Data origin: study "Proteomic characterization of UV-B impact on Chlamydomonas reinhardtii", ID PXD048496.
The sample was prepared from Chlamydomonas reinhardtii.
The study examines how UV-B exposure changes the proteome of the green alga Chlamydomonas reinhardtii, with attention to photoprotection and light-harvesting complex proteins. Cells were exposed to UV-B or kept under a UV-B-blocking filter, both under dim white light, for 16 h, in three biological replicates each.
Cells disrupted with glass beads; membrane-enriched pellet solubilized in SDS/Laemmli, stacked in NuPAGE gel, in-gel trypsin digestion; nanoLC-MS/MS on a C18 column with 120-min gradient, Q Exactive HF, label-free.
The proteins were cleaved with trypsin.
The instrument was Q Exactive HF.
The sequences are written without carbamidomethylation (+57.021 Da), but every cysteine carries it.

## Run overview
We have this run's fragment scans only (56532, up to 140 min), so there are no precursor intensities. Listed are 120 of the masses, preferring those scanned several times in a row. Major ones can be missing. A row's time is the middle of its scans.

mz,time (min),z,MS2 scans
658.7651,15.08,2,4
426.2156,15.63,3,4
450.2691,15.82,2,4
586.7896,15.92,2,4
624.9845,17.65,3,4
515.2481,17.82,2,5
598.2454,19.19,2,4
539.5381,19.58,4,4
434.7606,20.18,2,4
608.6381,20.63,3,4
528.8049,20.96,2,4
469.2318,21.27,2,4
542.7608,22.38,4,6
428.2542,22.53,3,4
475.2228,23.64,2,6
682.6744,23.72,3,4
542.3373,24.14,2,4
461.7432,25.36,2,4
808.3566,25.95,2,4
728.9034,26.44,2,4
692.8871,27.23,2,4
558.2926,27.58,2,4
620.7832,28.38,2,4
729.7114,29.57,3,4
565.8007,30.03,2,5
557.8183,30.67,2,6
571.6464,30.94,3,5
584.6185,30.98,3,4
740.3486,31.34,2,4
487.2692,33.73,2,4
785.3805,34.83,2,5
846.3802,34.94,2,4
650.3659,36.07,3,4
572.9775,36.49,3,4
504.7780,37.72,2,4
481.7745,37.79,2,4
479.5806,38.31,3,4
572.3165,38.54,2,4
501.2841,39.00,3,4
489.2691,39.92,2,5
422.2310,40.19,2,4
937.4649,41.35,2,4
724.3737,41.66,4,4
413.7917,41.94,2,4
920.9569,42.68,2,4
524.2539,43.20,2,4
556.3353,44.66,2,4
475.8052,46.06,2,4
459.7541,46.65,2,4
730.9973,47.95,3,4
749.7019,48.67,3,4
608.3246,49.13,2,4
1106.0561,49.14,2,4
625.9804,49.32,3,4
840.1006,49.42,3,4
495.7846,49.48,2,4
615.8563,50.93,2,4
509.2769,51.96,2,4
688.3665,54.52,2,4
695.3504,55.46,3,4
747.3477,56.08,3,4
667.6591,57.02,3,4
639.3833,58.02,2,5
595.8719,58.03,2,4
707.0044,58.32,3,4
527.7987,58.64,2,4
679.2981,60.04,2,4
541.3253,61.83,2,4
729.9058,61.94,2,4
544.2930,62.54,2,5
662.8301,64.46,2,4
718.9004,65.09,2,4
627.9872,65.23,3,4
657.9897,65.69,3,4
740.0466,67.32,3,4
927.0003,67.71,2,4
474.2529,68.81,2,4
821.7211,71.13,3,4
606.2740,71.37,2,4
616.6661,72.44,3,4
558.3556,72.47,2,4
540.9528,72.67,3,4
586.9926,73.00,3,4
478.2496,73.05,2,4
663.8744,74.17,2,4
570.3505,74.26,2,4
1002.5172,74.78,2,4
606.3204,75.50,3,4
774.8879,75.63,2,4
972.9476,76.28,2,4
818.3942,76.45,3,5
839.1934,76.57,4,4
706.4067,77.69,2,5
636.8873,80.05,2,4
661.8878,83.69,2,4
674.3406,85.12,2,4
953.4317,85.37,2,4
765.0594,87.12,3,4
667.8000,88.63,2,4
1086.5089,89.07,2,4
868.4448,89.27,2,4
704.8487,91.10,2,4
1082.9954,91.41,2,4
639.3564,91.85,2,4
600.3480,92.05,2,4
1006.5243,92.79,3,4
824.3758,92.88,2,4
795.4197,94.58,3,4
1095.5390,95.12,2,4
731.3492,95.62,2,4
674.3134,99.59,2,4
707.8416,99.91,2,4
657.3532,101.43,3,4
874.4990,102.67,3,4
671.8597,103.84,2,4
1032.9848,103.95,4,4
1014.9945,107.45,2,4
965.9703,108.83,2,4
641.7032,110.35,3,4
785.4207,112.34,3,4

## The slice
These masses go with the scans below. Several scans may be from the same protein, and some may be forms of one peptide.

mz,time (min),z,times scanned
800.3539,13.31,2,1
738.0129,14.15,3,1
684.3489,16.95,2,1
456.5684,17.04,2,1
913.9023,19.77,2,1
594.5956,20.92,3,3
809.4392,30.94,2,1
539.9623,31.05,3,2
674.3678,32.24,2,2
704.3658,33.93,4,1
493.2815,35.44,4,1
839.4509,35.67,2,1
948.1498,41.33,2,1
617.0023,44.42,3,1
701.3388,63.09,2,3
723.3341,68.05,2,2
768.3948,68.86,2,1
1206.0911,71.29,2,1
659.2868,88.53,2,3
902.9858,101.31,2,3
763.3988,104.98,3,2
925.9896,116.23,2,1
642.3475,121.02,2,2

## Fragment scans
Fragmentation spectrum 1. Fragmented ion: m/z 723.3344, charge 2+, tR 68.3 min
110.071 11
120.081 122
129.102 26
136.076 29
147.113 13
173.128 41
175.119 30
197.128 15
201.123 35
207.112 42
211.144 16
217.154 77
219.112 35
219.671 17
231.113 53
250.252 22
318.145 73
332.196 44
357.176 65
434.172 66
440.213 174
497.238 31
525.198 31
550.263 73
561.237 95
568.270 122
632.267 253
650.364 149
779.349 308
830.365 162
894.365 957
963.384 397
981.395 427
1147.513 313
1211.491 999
Peptide: (+27.99)-KEAM(+15.99)GAFDSFTVV
P(correct): 80%
Other contenders: none
Source protein: Oxygen-evolving enhancer protein 2, chloroplastic (PSBP, P11471), if the peptide is right
Ion assignments: 120.08 F immonium; 129.10 a1; 173.13 int. TV-28; 201.12 int. TV; 217.15 y2; 219.11 int. AF; 357.18 b3; 440.21 b4-64; 497.24 b5-64; 561.24 b5; 568.27 b6-64; 632.27 b6; 830.37 b8-64; 894.37 b8; 963.38 b9-18; 981.40 b9; 1211.49 b11-18

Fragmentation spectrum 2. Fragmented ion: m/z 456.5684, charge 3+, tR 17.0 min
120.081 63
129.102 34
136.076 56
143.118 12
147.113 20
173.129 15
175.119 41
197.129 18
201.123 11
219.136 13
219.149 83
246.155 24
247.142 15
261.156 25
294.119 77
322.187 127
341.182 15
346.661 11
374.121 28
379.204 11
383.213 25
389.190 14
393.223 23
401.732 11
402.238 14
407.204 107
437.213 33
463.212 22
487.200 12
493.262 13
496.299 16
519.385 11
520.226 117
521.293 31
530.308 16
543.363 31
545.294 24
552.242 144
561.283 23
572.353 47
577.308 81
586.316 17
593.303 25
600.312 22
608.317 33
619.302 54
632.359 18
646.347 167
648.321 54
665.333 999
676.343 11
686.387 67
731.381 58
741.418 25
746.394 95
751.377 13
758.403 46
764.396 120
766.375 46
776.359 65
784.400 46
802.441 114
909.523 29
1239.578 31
Peptide: (+27.99)-HQLIGATVGSDNK
P(correct): 90%
Other contenders: none
Source protein: Oxygen-evolving enhancer protein 2, chloroplastic (PSBP, P11471)
Ion assignments: 129.10 y1-18; 147.11 y1; 261.16 y2; 294.12 b2; 379.20 a3; 389.19 b3-18; 407.20 b3; 463.21 y4; 577.31 b5; 593.30 y12-17^2; 619.30 y6; 731.38 b7-18

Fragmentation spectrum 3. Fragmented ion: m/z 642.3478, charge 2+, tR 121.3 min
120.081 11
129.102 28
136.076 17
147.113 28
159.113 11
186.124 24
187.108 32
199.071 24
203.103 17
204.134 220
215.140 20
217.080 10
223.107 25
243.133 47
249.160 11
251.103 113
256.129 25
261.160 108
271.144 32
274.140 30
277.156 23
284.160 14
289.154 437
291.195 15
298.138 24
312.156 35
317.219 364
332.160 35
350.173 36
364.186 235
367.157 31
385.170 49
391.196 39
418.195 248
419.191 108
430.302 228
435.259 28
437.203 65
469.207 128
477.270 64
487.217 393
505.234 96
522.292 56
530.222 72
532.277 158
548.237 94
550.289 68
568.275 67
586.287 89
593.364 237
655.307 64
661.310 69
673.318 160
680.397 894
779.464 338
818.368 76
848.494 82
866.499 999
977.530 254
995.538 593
Peptide: (+27.99)-FLESVSYLLGK
P(correct): 85%
Other contenders: none
Source protein: Oxygen-evolving enhancer protein 2, chloroplastic (PSBP, P11471)
Ion assignments: 120.08 F immonium; 129.10 y1-18; 136.08 Y immonium; 147.11 y1; 186.12 y2-18; 187.11 y2-17; 199.07 int. ES-18; 204.13 y2; 215.14 int. LE-28; 217.08 int. ES; 223.11 int. SY-28; 243.13 int. LE; 249.16 int. YL-28; 251.10 int. SY; 256.13 int. SVS-18; 261.16 a2; 271.14 b2-18; 274.14 int. SVS; 277.16 int. YL; 289.15 b2; 317.22 y3; 332.16 int. VSY-18; 350.17 int. VSY; 364.19 int. SYL; 418.20 b3; 430.30 y4; 437.20 int. SVSY; 477.27 int. SYLL; 487.22 b4-18; 505.23 b4; 586.29 b5-18; 593.36 y5; 673.32 b6-18; 680.40 y6; 779.46 y7; 848.49 y8-18; 866.50 y8; 977.53 y9-18; 995.54 y9

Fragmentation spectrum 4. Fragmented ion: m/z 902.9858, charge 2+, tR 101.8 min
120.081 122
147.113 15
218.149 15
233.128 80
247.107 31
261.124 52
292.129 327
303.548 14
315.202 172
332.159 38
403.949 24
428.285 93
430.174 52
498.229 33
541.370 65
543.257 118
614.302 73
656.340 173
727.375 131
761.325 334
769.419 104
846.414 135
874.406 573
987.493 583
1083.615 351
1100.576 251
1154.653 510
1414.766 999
Peptide: SGFVPYAGD(-18.01)GFALLLPAK
P(correct): 80%
Other contenders: none
Source protein: Oxygen-evolving enhancer protein 2, chloroplastic (PSBP, P11471), if the peptide is right
Ion assignments: 120.08 F immonium; 147.11 y1; 218.15 y2; 233.13 int. PY-28; 261.12 int. PY; 292.13 b3; 315.20 y3; 332.16 int. PYA; 428.29 y4; 541.37 y5; 1083.62 y11; 1154.65 y12; 1414.77 y14

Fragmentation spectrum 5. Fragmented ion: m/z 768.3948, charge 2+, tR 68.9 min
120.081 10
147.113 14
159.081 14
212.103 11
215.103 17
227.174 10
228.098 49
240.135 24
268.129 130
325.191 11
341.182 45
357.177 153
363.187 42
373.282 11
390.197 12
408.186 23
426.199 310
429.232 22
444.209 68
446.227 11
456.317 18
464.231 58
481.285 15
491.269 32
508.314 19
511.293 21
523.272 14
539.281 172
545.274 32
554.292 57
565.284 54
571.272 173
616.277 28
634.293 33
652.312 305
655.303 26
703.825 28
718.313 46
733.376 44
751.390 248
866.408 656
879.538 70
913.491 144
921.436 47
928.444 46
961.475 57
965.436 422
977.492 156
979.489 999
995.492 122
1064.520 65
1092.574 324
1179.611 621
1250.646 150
Peptide: (+27.99)-VSAASLLDVSTTTDK
P(correct): 85%
Other contenders: none
Source protein: Oxygen-evolving enhancer protein 2, chloroplastic (PSBP, P11471)
Ion assignments: 147.11 y1; 215.10 b2; 227.17 int. LL; 268.13 b3-18; 357.18 b4; 363.19 y3; 426.20 b5-18; 429.23 int. SLLD; 444.21 b5; 446.23 y4-18; 464.23 y4; 539.28 b6-18; 565.28 y5; 652.31 y6; 733.38 y7-18; 751.39 y7; 866.41 y8; 961.48 y9-18; 979.49 y9; 1092.57 y10; 1179.61 y11; 1250.65 y12

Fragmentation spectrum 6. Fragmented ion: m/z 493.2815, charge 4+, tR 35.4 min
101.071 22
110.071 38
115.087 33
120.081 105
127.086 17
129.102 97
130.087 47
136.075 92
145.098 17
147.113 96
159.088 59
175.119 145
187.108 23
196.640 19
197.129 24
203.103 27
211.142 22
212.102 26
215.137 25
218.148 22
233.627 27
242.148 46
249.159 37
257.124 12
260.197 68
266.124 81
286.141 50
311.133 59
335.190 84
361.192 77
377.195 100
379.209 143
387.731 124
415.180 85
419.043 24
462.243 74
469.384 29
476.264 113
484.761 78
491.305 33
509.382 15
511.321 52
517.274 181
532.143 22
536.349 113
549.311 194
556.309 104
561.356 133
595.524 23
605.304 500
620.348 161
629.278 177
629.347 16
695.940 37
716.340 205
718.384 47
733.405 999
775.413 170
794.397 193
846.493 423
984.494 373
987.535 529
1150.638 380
Peptide: HQLIGATVGSDNKLYIIK
P(correct): 90%
Other contenders: none
Source protein: Oxygen-evolving enhancer protein 2, chloroplastic (PSBP, P11471)
Ion assignments: 101.07 Q immonium; 110.07 H immonium; 129.10 y1-18; 130.09 y1-17; 136.08 Y immonium; 147.11 y1; 242.15 int. IGA; 260.20 y2; 266.12 b2; 361.19 b3-18; 379.21 b3; 536.35 y4; 549.31 b5; 620.35 b6; 1150.64 y10
Likely also present: VAEDVDLQEVAMR/3 at m/z 492.24, with 175.12 y1; 377.20 y3; 415.18 b4; 476.26 y4; 605.30 y5; 629.28 b6

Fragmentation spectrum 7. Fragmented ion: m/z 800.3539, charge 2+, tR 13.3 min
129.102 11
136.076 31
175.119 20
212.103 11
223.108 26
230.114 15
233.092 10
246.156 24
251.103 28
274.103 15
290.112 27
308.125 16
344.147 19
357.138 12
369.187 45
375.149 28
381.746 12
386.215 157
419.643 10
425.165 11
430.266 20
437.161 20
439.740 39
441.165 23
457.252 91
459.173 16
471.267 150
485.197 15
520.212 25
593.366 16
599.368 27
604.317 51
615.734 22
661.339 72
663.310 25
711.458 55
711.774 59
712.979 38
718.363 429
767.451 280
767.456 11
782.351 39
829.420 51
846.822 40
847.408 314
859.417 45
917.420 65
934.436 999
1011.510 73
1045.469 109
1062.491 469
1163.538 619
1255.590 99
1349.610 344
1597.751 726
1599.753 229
Peptide: YSGETQSEGGFAPNR
P(correct): 99%
Other contenders: none
Source protein: Oxygen-evolving enhancer protein 2, chloroplastic (PSBP, P11471)
Ion assignments: 136.08 Y immonium; 175.12 y1; 212.10 int. PN; 223.11 a2; 230.11 int. TQ; 233.09 b2-18; 251.10 b2; 274.10 int. SGE; 290.11 b3-18; 308.13 b3; 369.19 y3-17; 375.15 int. SGET; 386.22 y3; 437.16 b4; 457.25 y4; 520.21 b5-18; 604.32 y5; 661.34 y6; 718.36 y7; 847.41 y8; 917.42 y9-17; 934.44 y9; 1045.47 y10-17; 1062.49 y10; 1163.54 y11; 1349.61 y13

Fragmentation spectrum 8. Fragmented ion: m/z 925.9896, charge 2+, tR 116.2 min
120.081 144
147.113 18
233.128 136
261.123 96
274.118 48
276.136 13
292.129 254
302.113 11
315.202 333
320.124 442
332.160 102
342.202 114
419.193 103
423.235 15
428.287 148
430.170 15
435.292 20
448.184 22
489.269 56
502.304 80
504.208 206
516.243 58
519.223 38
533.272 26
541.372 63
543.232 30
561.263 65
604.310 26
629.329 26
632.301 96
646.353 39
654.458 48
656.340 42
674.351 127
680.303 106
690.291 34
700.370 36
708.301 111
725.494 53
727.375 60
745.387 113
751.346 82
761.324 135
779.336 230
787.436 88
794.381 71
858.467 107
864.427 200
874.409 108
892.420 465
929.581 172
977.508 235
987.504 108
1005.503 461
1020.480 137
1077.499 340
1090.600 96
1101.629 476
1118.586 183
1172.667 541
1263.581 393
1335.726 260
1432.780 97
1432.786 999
Peptide: (+27.99)-SGFVPYAGDGFALLLPAK
P(correct): 85%
Other contenders: none
Source protein: Oxygen-evolving enhancer protein 2, chloroplastic (PSBP, P11471)
Ion assignments: 120.08 F immonium; 147.11 y1; 233.13 int. PY-28; 261.12 int. PY; 276.14 int. GFA; 292.13 a3; 302.11 b3-18; 315.20 y3; 320.12 b3; 332.16 int. PYA; 419.19 b4; 428.29 y4; 504.21 int. PYAGD; 516.24 b5; 541.37 y5; 654.46 y6; 725.49 y7; 929.58 y9; 1101.63 y11; 1172.67 y12; 1335.73 y13; 1432.79 y14

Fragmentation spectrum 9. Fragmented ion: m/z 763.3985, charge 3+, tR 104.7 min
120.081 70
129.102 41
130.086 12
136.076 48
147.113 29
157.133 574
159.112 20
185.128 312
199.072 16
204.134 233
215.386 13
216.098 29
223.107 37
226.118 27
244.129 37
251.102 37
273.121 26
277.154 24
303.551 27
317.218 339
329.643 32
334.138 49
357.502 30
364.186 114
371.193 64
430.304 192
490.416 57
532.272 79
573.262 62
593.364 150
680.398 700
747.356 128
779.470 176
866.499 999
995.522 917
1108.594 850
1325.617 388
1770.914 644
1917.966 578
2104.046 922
Compared with scan 3, this peptide measures about 1004.49 Da heavier. Recurring here: that scan's y1, y2, y3, y4, y5, y6, y7 and y8.
Peptide: AIADFGSQDKFLESVSYLLGK
P(correct): 99%
Other contenders: none
Source protein: Oxygen-evolving enhancer protein 2, chloroplastic (PSBP, P11471)
Ion assignments: 120.08 F immonium; 129.10 y1-18; 130.09 y1-17; 136.08 Y immonium; 147.11 y1; 157.13 a2; 159.11 y3^2; 185.13 b2; 204.13 y2; 216.10 int. SQ; 223.11 int. SY-28; 244.13 int. DK; 251.10 int. SY; 273.12 int. GSQ; 277.15 int. YL; 317.22 y3; 334.14 int. ADF; 364.19 int. SYL; 371.19 b4; 430.30 y4; 593.36 y5; 680.40 y6; 779.47 y7; 866.50 y8; 1770.91 y16; 1917.97 y17; 2104.05 y19

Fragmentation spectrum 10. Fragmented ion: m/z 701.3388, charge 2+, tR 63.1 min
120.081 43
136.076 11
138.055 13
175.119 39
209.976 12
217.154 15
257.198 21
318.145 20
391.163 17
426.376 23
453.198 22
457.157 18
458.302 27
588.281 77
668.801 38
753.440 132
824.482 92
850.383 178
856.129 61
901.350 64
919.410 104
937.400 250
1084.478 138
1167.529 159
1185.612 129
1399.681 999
Peptide: KEAMGAFDSFTVV
P(correct): 90%
Other contenders: none
Source protein: Oxygen-evolving enhancer protein 2, chloroplastic (PSBP, P11471)
Ion assignments: 120.08 F immonium; 217.15 y2; 391.16 int. GAFD; 588.28 b6; 850.38 b8; 919.41 b9-18; 937.40 b9; 1084.48 b10; 1167.53 b11-18

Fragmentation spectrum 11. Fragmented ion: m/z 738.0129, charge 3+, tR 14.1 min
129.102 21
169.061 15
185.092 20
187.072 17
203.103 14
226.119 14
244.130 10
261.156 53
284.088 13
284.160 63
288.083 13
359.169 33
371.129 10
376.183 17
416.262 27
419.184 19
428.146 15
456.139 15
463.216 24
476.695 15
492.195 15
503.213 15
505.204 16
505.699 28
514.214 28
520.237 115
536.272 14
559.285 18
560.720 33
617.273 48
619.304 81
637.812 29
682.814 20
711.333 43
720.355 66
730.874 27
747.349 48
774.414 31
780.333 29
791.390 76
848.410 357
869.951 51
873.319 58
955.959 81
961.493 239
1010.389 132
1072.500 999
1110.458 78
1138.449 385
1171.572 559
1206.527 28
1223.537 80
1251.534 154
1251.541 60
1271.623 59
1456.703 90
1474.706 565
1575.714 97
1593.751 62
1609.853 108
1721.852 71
Relative to scan 2, the neutral mass is about 844.33 Da heavier. Shared peaks include that scan's y2, y4 and y6. Moved by the same mass: that scan's b2 to 1138.45 (b11 here), b3 to 1251.53 (b12 here).
Peptide: (+27.99)-SADGDEGGRHQLIGATVGSDNK
P(correct): 90%
Other contenders: none
Source protein: Oxygen-evolving enhancer protein 2, chloroplastic (PSBP, P11471)
Ion assignments: 129.10 y1-18; 169.06 b2-18; 187.07 b2; 244.13 y2-17; 261.16 y2; 284.09 b3-18; 288.08 int. DGD; 376.18 y3; 456.14 b5-18; 463.22 y4; 503.21 y5-17; 505.70 b10^2; 520.24 y5; 560.72 b11-18^2; 617.27 b12-18^2; 619.30 y6; 682.81 b13^2; 720.36 y7; 791.39 y8; 848.41 y9; 869.95 y17^2; 955.96 y19^2; 961.49 y10; 1010.39 b10; 1110.46 a11; 1138.45 b11; 1223.54 a12; 1251.53 b12; 1575.71 b16-18; 1609.85 y16; 1721.85 y17-17

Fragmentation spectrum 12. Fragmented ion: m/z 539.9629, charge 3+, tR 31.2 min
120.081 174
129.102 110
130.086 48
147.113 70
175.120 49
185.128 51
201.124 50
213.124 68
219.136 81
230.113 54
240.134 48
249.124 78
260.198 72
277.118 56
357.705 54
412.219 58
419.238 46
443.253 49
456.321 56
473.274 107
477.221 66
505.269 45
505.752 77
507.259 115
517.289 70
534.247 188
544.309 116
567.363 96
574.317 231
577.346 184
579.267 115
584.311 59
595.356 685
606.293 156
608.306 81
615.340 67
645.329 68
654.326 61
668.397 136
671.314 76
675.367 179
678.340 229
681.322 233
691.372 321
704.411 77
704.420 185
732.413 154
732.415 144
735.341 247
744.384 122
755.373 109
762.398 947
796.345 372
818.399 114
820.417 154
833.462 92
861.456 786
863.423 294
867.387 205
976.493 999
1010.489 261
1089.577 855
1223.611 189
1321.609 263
Peptide: VSAASLLDVSTTTD(-18.01)KK
P(correct): 70%
Other contenders: VSAASLLDVSTTT(-18.01)DKK - 15%
These differ only in where the modification sits.
Source protein: Oxygen-evolving enhancer protein 2, chloroplastic (PSBP, P11471)
Ion assignments for the first candidate: 129.10 y1-18; 130.09 y1-17; 147.11 y1; 230.11 int. SAA; 240.13 b3-18; 473.27 y4; 574.32 y5; 675.37 y6; 744.38 y7-18; 762.40 y7; 976.49 y9; 1089.58 y10

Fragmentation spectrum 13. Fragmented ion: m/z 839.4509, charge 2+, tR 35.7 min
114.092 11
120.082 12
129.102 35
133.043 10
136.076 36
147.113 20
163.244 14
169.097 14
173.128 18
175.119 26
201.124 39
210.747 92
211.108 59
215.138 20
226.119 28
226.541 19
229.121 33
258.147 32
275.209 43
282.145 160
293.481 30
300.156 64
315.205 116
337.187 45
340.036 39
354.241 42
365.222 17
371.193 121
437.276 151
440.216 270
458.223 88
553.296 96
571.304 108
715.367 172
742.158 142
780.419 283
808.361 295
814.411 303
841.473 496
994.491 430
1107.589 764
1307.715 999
Peptide: (+42.01)-VSAASLLDVSTTTDKK
P(correct): 90%
Other contenders: none
Source protein: Oxygen-evolving enhancer protein 2, chloroplastic (PSBP, P11471)
Ion assignments: 114.09 a1; 129.10 y1-18; 147.11 y1; 201.12 a2; 211.11 b2-18; 229.12 b2; 275.21 y2; 282.15 b3-18; 300.16 b3; 371.19 b4; 440.22 b5-18; 458.22 b5; 553.30 b6-18; 571.30 b6; 780.42 y7; 994.49 y9; 1107.59 y10; 1307.72 y12

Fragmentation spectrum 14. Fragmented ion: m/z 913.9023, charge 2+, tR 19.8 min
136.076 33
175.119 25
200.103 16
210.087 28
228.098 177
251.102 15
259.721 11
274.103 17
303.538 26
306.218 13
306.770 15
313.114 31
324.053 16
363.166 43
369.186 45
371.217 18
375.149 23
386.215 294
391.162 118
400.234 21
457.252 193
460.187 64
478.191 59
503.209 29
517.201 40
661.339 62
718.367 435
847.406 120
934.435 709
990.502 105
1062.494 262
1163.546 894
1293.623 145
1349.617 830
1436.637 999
Against scan 7, this peptide measures about 227.10 Da heavier. The peaks in common include scan 7's y4, y6, y7, y8, y9, y10, y11 and y13. Shifted by that mass: scan 7's b2 to 478.19 (b4 here).
Peptide: (+27.99)-QAYSGETQSEGGFAPNR
P(correct): 85%
Other contenders: none
Source protein: Oxygen-evolving enhancer protein 2, chloroplastic (PSBP, P11471)
Ion assignments: 136.08 Y immonium; 175.12 y1; 200.10 a2; 210.09 b2-18; 228.10 b2; 251.10 int. YS; 274.10 int. SGE; 363.17 a3; 369.19 y3-17; 375.15 int. SGET; 386.22 y3; 391.16 b3; 457.25 y4; 460.19 b4-18; 478.19 b4; 517.20 b5-18; 661.34 y6; 718.37 y7; 847.41 y8; 934.44 y9; 1062.49 y10; 1163.55 y11; 1349.62 y13; 1436.64 y14

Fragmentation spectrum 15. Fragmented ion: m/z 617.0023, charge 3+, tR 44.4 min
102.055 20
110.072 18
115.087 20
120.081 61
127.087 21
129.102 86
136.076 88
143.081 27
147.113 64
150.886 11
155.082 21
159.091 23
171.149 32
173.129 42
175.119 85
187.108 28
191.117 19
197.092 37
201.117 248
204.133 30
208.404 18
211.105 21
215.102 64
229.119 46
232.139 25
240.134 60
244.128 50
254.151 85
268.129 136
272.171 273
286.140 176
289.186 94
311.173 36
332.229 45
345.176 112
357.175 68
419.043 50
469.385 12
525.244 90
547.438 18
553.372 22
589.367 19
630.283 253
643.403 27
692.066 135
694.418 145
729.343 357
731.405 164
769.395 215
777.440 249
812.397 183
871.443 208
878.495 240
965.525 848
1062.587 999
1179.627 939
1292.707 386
Against scan 5, the neutral mass is about 313.21 Da heavier. The peaks in common include that scan's b2, b4 and y1. Shifted by that mass: scan 5's y4 to 777.44 (y7 here), y5 to 878.50 (y8 here), y6 to 965.53 (y9 here), y8 to 1179.63 (y11 here), y9 to 1292.71 (y12 here).
Peptide: (+27.99)-VSAASLLDVSTTTDKKGK
P(correct): 85%
Other contenders: none
Source protein: Oxygen-evolving enhancer protein 2, chloroplastic (PSBP, P11471)
Ion assignments: 115.09 int. AA-28; 129.10 y1-18; 143.08 int. AA; 147.11 y1; 187.11 a2; 197.09 b2-18; 204.13 y2; 215.10 b2; 229.12 int. LD; 244.13 int. DK; 268.13 b3-18; 286.14 b3; 332.23 y3; 345.18 int. TDK; 357.18 b4; 777.44 y7; 878.50 y8; 965.53 y9; 1179.63 y11; 1292.71 y12

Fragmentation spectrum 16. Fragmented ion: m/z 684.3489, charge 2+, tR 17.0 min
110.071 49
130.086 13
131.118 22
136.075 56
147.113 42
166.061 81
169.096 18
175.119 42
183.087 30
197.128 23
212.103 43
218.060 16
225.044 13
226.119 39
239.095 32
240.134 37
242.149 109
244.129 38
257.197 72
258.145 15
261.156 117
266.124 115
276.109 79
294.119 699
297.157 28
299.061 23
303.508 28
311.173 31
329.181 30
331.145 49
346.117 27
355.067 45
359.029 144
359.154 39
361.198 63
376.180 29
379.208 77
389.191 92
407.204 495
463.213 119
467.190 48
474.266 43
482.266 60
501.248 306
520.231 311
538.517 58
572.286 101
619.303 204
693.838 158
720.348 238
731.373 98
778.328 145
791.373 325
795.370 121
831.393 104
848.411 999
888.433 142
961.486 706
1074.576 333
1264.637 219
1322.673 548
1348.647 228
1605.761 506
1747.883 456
The same neutral mass as scan 2, in a different charge state and at about the same time. Shared peaks include that scan's b2, b3, y1, y2, y4 and y6.
Peptide: (+27.99)-HQLIGATVGSDNK
P(correct): 90%
Other contenders: none
Source protein: Oxygen-evolving enhancer protein 2, chloroplastic (PSBP, P11471)
Ion assignments: 110.07 H immonium; 130.09 y1-17; 147.11 y1; 166.06 b1; 240.13 int. TVG-18; 242.15 int. QL; 244.13 y2-17; 258.15 int. TVG; 261.16 y2; 266.12 a2; 276.11 b2-18; 294.12 b2; 329.18 int. GATV; 359.15 y3-17; 376.18 y3; 379.21 a3; 389.19 b3-18; 407.20 b3; 463.21 y4; 520.23 y5; 619.30 y6; 720.35 y7; 731.37 b7-18; 831.39 y9-17; 848.41 y9; 961.49 y10; 1074.58 y11

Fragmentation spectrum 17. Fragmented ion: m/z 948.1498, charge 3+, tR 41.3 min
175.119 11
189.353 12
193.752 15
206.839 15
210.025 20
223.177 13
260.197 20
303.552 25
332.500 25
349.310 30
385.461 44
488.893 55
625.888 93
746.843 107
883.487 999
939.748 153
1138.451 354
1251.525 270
Peptide: (+27.99)-SADGDEGGRHQLIGATVGSDNKLYIIK
P(correct): 35%
Other contenders: none
Source protein: Oxygen-evolving enhancer protein 2, chloroplastic (PSBP, P11471), if the peptide is right
Ion assignments: 260.20 y2; 746.84 b15^2; 1138.45 b11; 1251.53 b12

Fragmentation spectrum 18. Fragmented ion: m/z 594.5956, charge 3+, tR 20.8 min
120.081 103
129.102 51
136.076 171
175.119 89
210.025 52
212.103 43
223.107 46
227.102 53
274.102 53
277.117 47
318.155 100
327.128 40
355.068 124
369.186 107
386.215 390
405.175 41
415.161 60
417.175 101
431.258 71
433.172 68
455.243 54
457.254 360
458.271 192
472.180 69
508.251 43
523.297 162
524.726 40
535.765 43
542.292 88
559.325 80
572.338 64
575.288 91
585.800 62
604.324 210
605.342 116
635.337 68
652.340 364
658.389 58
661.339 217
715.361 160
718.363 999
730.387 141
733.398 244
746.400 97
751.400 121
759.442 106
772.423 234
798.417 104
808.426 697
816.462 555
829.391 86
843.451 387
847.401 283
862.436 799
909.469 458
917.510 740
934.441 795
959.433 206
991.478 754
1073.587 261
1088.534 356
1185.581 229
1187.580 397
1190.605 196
Relative to scan 14, this peptide measures about 45.03 Da lighter. Recurring here: scan 14's y1, y3, y4, y6, y7, y8 and y9. Moved by the same mass: scan 14's b4 to 433.17.
Peptide: (-17.03)-QAYSGETQSEGGFAPNR
P(correct): 99%
Other contenders: none
Source protein: Oxygen-evolving enhancer protein 2, chloroplastic (PSBP, P11471)
Ion assignments: 120.08 F immonium; 136.08 Y immonium; 175.12 y1; 274.10 int. SGE; 369.19 y3-17; 386.22 y3; 405.18 a4; 415.16 b4-18; 433.17 b4; 457.25 y4; 472.18 b5-18; 604.32 y5; 661.34 y6; 718.36 y7; 829.39 y8-18; 847.40 y8; 934.44 y9

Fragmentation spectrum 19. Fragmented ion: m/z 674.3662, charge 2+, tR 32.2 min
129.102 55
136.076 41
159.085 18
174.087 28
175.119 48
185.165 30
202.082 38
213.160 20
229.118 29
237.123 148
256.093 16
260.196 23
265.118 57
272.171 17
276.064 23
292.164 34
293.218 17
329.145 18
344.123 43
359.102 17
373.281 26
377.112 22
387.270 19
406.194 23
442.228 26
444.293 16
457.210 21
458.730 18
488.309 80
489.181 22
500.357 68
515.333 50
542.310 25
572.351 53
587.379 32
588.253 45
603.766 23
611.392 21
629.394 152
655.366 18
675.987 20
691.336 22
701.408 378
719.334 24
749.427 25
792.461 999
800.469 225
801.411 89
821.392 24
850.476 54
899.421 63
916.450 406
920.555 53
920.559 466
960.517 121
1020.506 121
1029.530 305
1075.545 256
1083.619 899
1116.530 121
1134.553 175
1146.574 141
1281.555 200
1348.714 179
Peptide: TYYKYELLVR
P(correct): 99%
Other contenders: none
Source protein: Oxygen-evolving enhancer protein 2, chloroplastic (PSBP, P11471)
Ion assignments: 136.08 Y immonium; 175.12 y1; 237.12 a2; 265.12 b2; 387.27 y3; 406.19 int. YEL; 500.36 y4; 542.31 y8^2; 611.39 y5-18; 629.39 y5; 719.33 b5; 792.46 y6; 920.56 y7; 1083.62 y8
Likely also present: NSADCVNVDLLK/2 at m/z 674.33, with 202.08 b2; 260.20 y2; 373.28 y3; 488.31 y4; 587.38 y5; 960.52 y8; 1075.55 y9; 1146.57 y10

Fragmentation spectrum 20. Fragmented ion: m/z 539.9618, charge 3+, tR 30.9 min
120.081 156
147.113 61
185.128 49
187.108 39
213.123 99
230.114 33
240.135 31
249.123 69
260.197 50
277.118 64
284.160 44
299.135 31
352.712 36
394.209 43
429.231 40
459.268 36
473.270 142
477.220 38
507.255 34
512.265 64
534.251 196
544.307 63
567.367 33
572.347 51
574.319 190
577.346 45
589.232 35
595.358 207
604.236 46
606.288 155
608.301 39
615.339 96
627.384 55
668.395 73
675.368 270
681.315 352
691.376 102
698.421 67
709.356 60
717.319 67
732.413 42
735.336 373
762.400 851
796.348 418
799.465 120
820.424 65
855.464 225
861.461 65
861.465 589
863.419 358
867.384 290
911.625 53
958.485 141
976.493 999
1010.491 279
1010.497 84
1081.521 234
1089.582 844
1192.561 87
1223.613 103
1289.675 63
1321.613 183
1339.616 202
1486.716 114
Peptide: VSAASLLDVSTTTD(-18.01)KK
P(correct): 60%
Other contenders: VSAASLLDVSTTT(-18.01)DKK - 10%
These differ only in where the modification sits.
Source protein: Oxygen-evolving enhancer protein 2, chloroplastic (PSBP, P11471), if the peptide is right
Ion assignments for the first candidate: 147.11 y1; 187.11 b2; 230.11 int. SAA; 240.14 b3-18; 429.23 int. SLLD; 473.27 y4; 574.32 y5; 675.37 y6; 762.40 y7; 861.47 y8; 958.49 y9-18; 976.49 y9; 1089.58 y10

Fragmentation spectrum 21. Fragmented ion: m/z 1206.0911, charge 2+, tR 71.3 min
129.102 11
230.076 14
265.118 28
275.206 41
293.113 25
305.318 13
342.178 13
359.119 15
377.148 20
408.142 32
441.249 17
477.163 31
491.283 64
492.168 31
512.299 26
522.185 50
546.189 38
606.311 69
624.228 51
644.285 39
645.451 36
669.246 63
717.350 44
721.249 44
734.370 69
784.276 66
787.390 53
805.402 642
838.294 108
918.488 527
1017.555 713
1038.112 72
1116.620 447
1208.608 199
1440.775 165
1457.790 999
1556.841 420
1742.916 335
Peptide: YEDNFDAVNNLVVIAQDTDKK
P(correct): 99%
Other contenders: none
Source protein: Oxygen-evolving enhancer protein 2, chloroplastic (PSBP, P11471)
Ion assignments: 129.10 y1-18; 230.08 int. DN; 265.12 a2; 275.21 y2; 293.11 b2; 342.18 int. NNL; 359.12 int. EDN; 377.15 int. DNF; 408.14 b3; 491.28 y4; 492.17 int. DNFD; 522.19 b4; 606.31 y5; 669.25 b5; 717.35 y6-17; 734.37 y6; 784.28 b6; 787.39 y7-18; 805.40 y7; 838.29 b7-17; 918.49 y8; 1017.56 y9; 1116.62 y10; 1440.78 y13-17; 1457.79 y13; 1556.84 y14; 1742.92 y16

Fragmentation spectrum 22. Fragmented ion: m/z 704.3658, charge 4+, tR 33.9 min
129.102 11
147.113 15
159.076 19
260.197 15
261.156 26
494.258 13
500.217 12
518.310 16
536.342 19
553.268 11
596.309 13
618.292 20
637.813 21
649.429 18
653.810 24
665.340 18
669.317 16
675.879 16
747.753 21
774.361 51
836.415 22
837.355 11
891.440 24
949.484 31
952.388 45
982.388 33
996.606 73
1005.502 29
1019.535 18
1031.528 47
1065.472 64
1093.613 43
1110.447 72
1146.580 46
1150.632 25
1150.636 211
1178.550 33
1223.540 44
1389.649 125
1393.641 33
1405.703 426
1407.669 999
Against scan 6, the neutral mass is about 844.34 Da heavier. The peaks in common include that scan's y1, y2, y4 and y10. Moved by the same mass: that scan's b2 to 1110.45 (b11 here), b3 to 1223.54 (b12 here), b5 to 1393.64 (b14 here).
Peptide: SADGDEGGRHQLIGATVGSDNKLYIIK
P(correct): 90%
Other contenders: none
Source protein: Oxygen-evolving enhancer protein 2, chloroplastic (PSBP, P11471)
Ion assignments: 129.10 y1-18; 147.11 y1; 159.08 b2; 260.20 y2; 536.34 y4; 649.43 y5; 675.88 y12^2; 774.36 b16-18^2; 982.39 b10; 1093.61 y9; 1110.45 b11; 1150.64 y10; 1223.54 b12; 1393.64 b14

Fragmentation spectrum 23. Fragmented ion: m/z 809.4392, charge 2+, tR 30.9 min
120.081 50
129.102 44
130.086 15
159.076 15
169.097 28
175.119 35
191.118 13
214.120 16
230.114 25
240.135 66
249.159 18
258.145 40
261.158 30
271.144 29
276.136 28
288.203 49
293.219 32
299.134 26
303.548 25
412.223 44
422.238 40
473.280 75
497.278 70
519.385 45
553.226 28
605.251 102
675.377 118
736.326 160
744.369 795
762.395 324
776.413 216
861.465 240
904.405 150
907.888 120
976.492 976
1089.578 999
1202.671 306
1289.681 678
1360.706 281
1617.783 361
Peptide: VSAASLLDVSTTTD(-18.01)KK
P(correct): 60%
Other contenders: VSAASLLDVSTTT(-18.01)DKK - 15%
These differ only in where the modification sits.
Source protein: Oxygen-evolving enhancer protein 2, chloroplastic (PSBP, P11471), if the peptide is right
Ion assignments for the first candidate: 129.10 y1-18; 130.09 y1-17; 159.08 int. SA; 169.10 b2-18; 230.11 int. SAA; 240.14 b3-18; 258.15 b3; 422.24 y8-18^2; 473.28 y4; 675.38 y6; 762.40 y7; 861.47 y8; 976.49 y9; 1089.58 y10; 1202.67 y11; 1289.68 y12; 1360.71 y13

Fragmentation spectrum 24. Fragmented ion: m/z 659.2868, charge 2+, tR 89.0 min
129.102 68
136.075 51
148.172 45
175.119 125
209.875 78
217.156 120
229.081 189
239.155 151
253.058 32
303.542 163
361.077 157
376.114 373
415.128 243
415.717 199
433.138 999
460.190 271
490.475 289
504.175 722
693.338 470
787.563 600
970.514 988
Peptide: (+27.99)-EAM(+15.99)GAFDSFTVV
P(correct): 40%
Other contenders: none
Source protein: Oxygen-evolving enhancer protein 2, chloroplastic (PSBP, P11471), if the peptide is right
Ion assignments: 217.16 y2; 229.08 b2; 376.11 b3; 415.13 b4-18; 433.14 b4; 504.18 b5

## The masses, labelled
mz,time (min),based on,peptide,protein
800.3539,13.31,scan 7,YSGETQSEGGFAPNR,PSBP
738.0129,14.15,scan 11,(+27.99)-SADGDEGGRHQLIGATVGSDNK,PSBP
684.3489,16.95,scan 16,(+27.99)-HQLIGATVGSDNK,PSBP
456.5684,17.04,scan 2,(+27.99)-HQLIGATVGSDNK,PSBP
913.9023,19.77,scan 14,(+27.99)-QAYSGETQSEGGFAPNR,PSBP
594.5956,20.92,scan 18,(-17.03)-QAYSGETQSEGGFAPNR,PSBP
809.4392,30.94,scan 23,VSAASLLDVSTTTD(-18.01)KK (uncertain),"PSBP, if the peptide is right"
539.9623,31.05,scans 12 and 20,VSAASLLDVSTTTD(-18.01)KK (site uncertain),PSBP
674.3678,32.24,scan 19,TYYKYELLVR,PSBP
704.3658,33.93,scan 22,SADGDEGGRHQLIGATVGSDNKLYIIK,PSBP
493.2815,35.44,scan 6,HQLIGATVGSDNKLYIIK,PSBP
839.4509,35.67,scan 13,(+42.01)-VSAASLLDVSTTTDKK,PSBP
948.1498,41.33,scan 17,(+27.99)-SADGDEGGRHQLIGATVGSDNKLYIIK (only a guess),"PSBP, if the peptide is right"
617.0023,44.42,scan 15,(+27.99)-VSAASLLDVSTTTDKKGK,PSBP
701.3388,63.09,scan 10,KEAMGAFDSFTVV,PSBP
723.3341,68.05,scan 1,(+27.99)-KEAM(+15.99)GAFDSFTVV (uncertain),"PSBP, if the peptide is right"
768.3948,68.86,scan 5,(+27.99)-VSAASLLDVSTTTDK,PSBP
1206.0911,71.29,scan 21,YEDNFDAVNNLVVIAQDTDKK,PSBP
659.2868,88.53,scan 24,(+27.99)-EAM(+15.99)GAFDSFTVV (only a guess),"PSBP, if the peptide is right"
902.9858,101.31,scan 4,SGFVPYAGD(-18.01)GFALLLPAK (uncertain),"PSBP, if the peptide is right"
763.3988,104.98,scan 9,AIADFGSQDKFLESVSYLLGK,PSBP
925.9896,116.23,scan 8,(+27.99)-SGFVPYAGDGFALLLPAK,PSBP
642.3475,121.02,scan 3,(+27.99)-FLESVSYLLGK,PSBP

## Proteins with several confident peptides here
- Scans 2, 3, 5, 6, 7, 8, 9, 10, 11, 12, 13, 14, 15, 16, 18, 19, 21 and 22: 15 peptides of Oxygen-evolving enhancer protein 2, chloroplastic (PSBP, P11471). These scans cover residues 73-90, 106-219 and 233-245 of its 245 residues. Scans 1, 4, 17, 20, 23 and 24 may belong here too.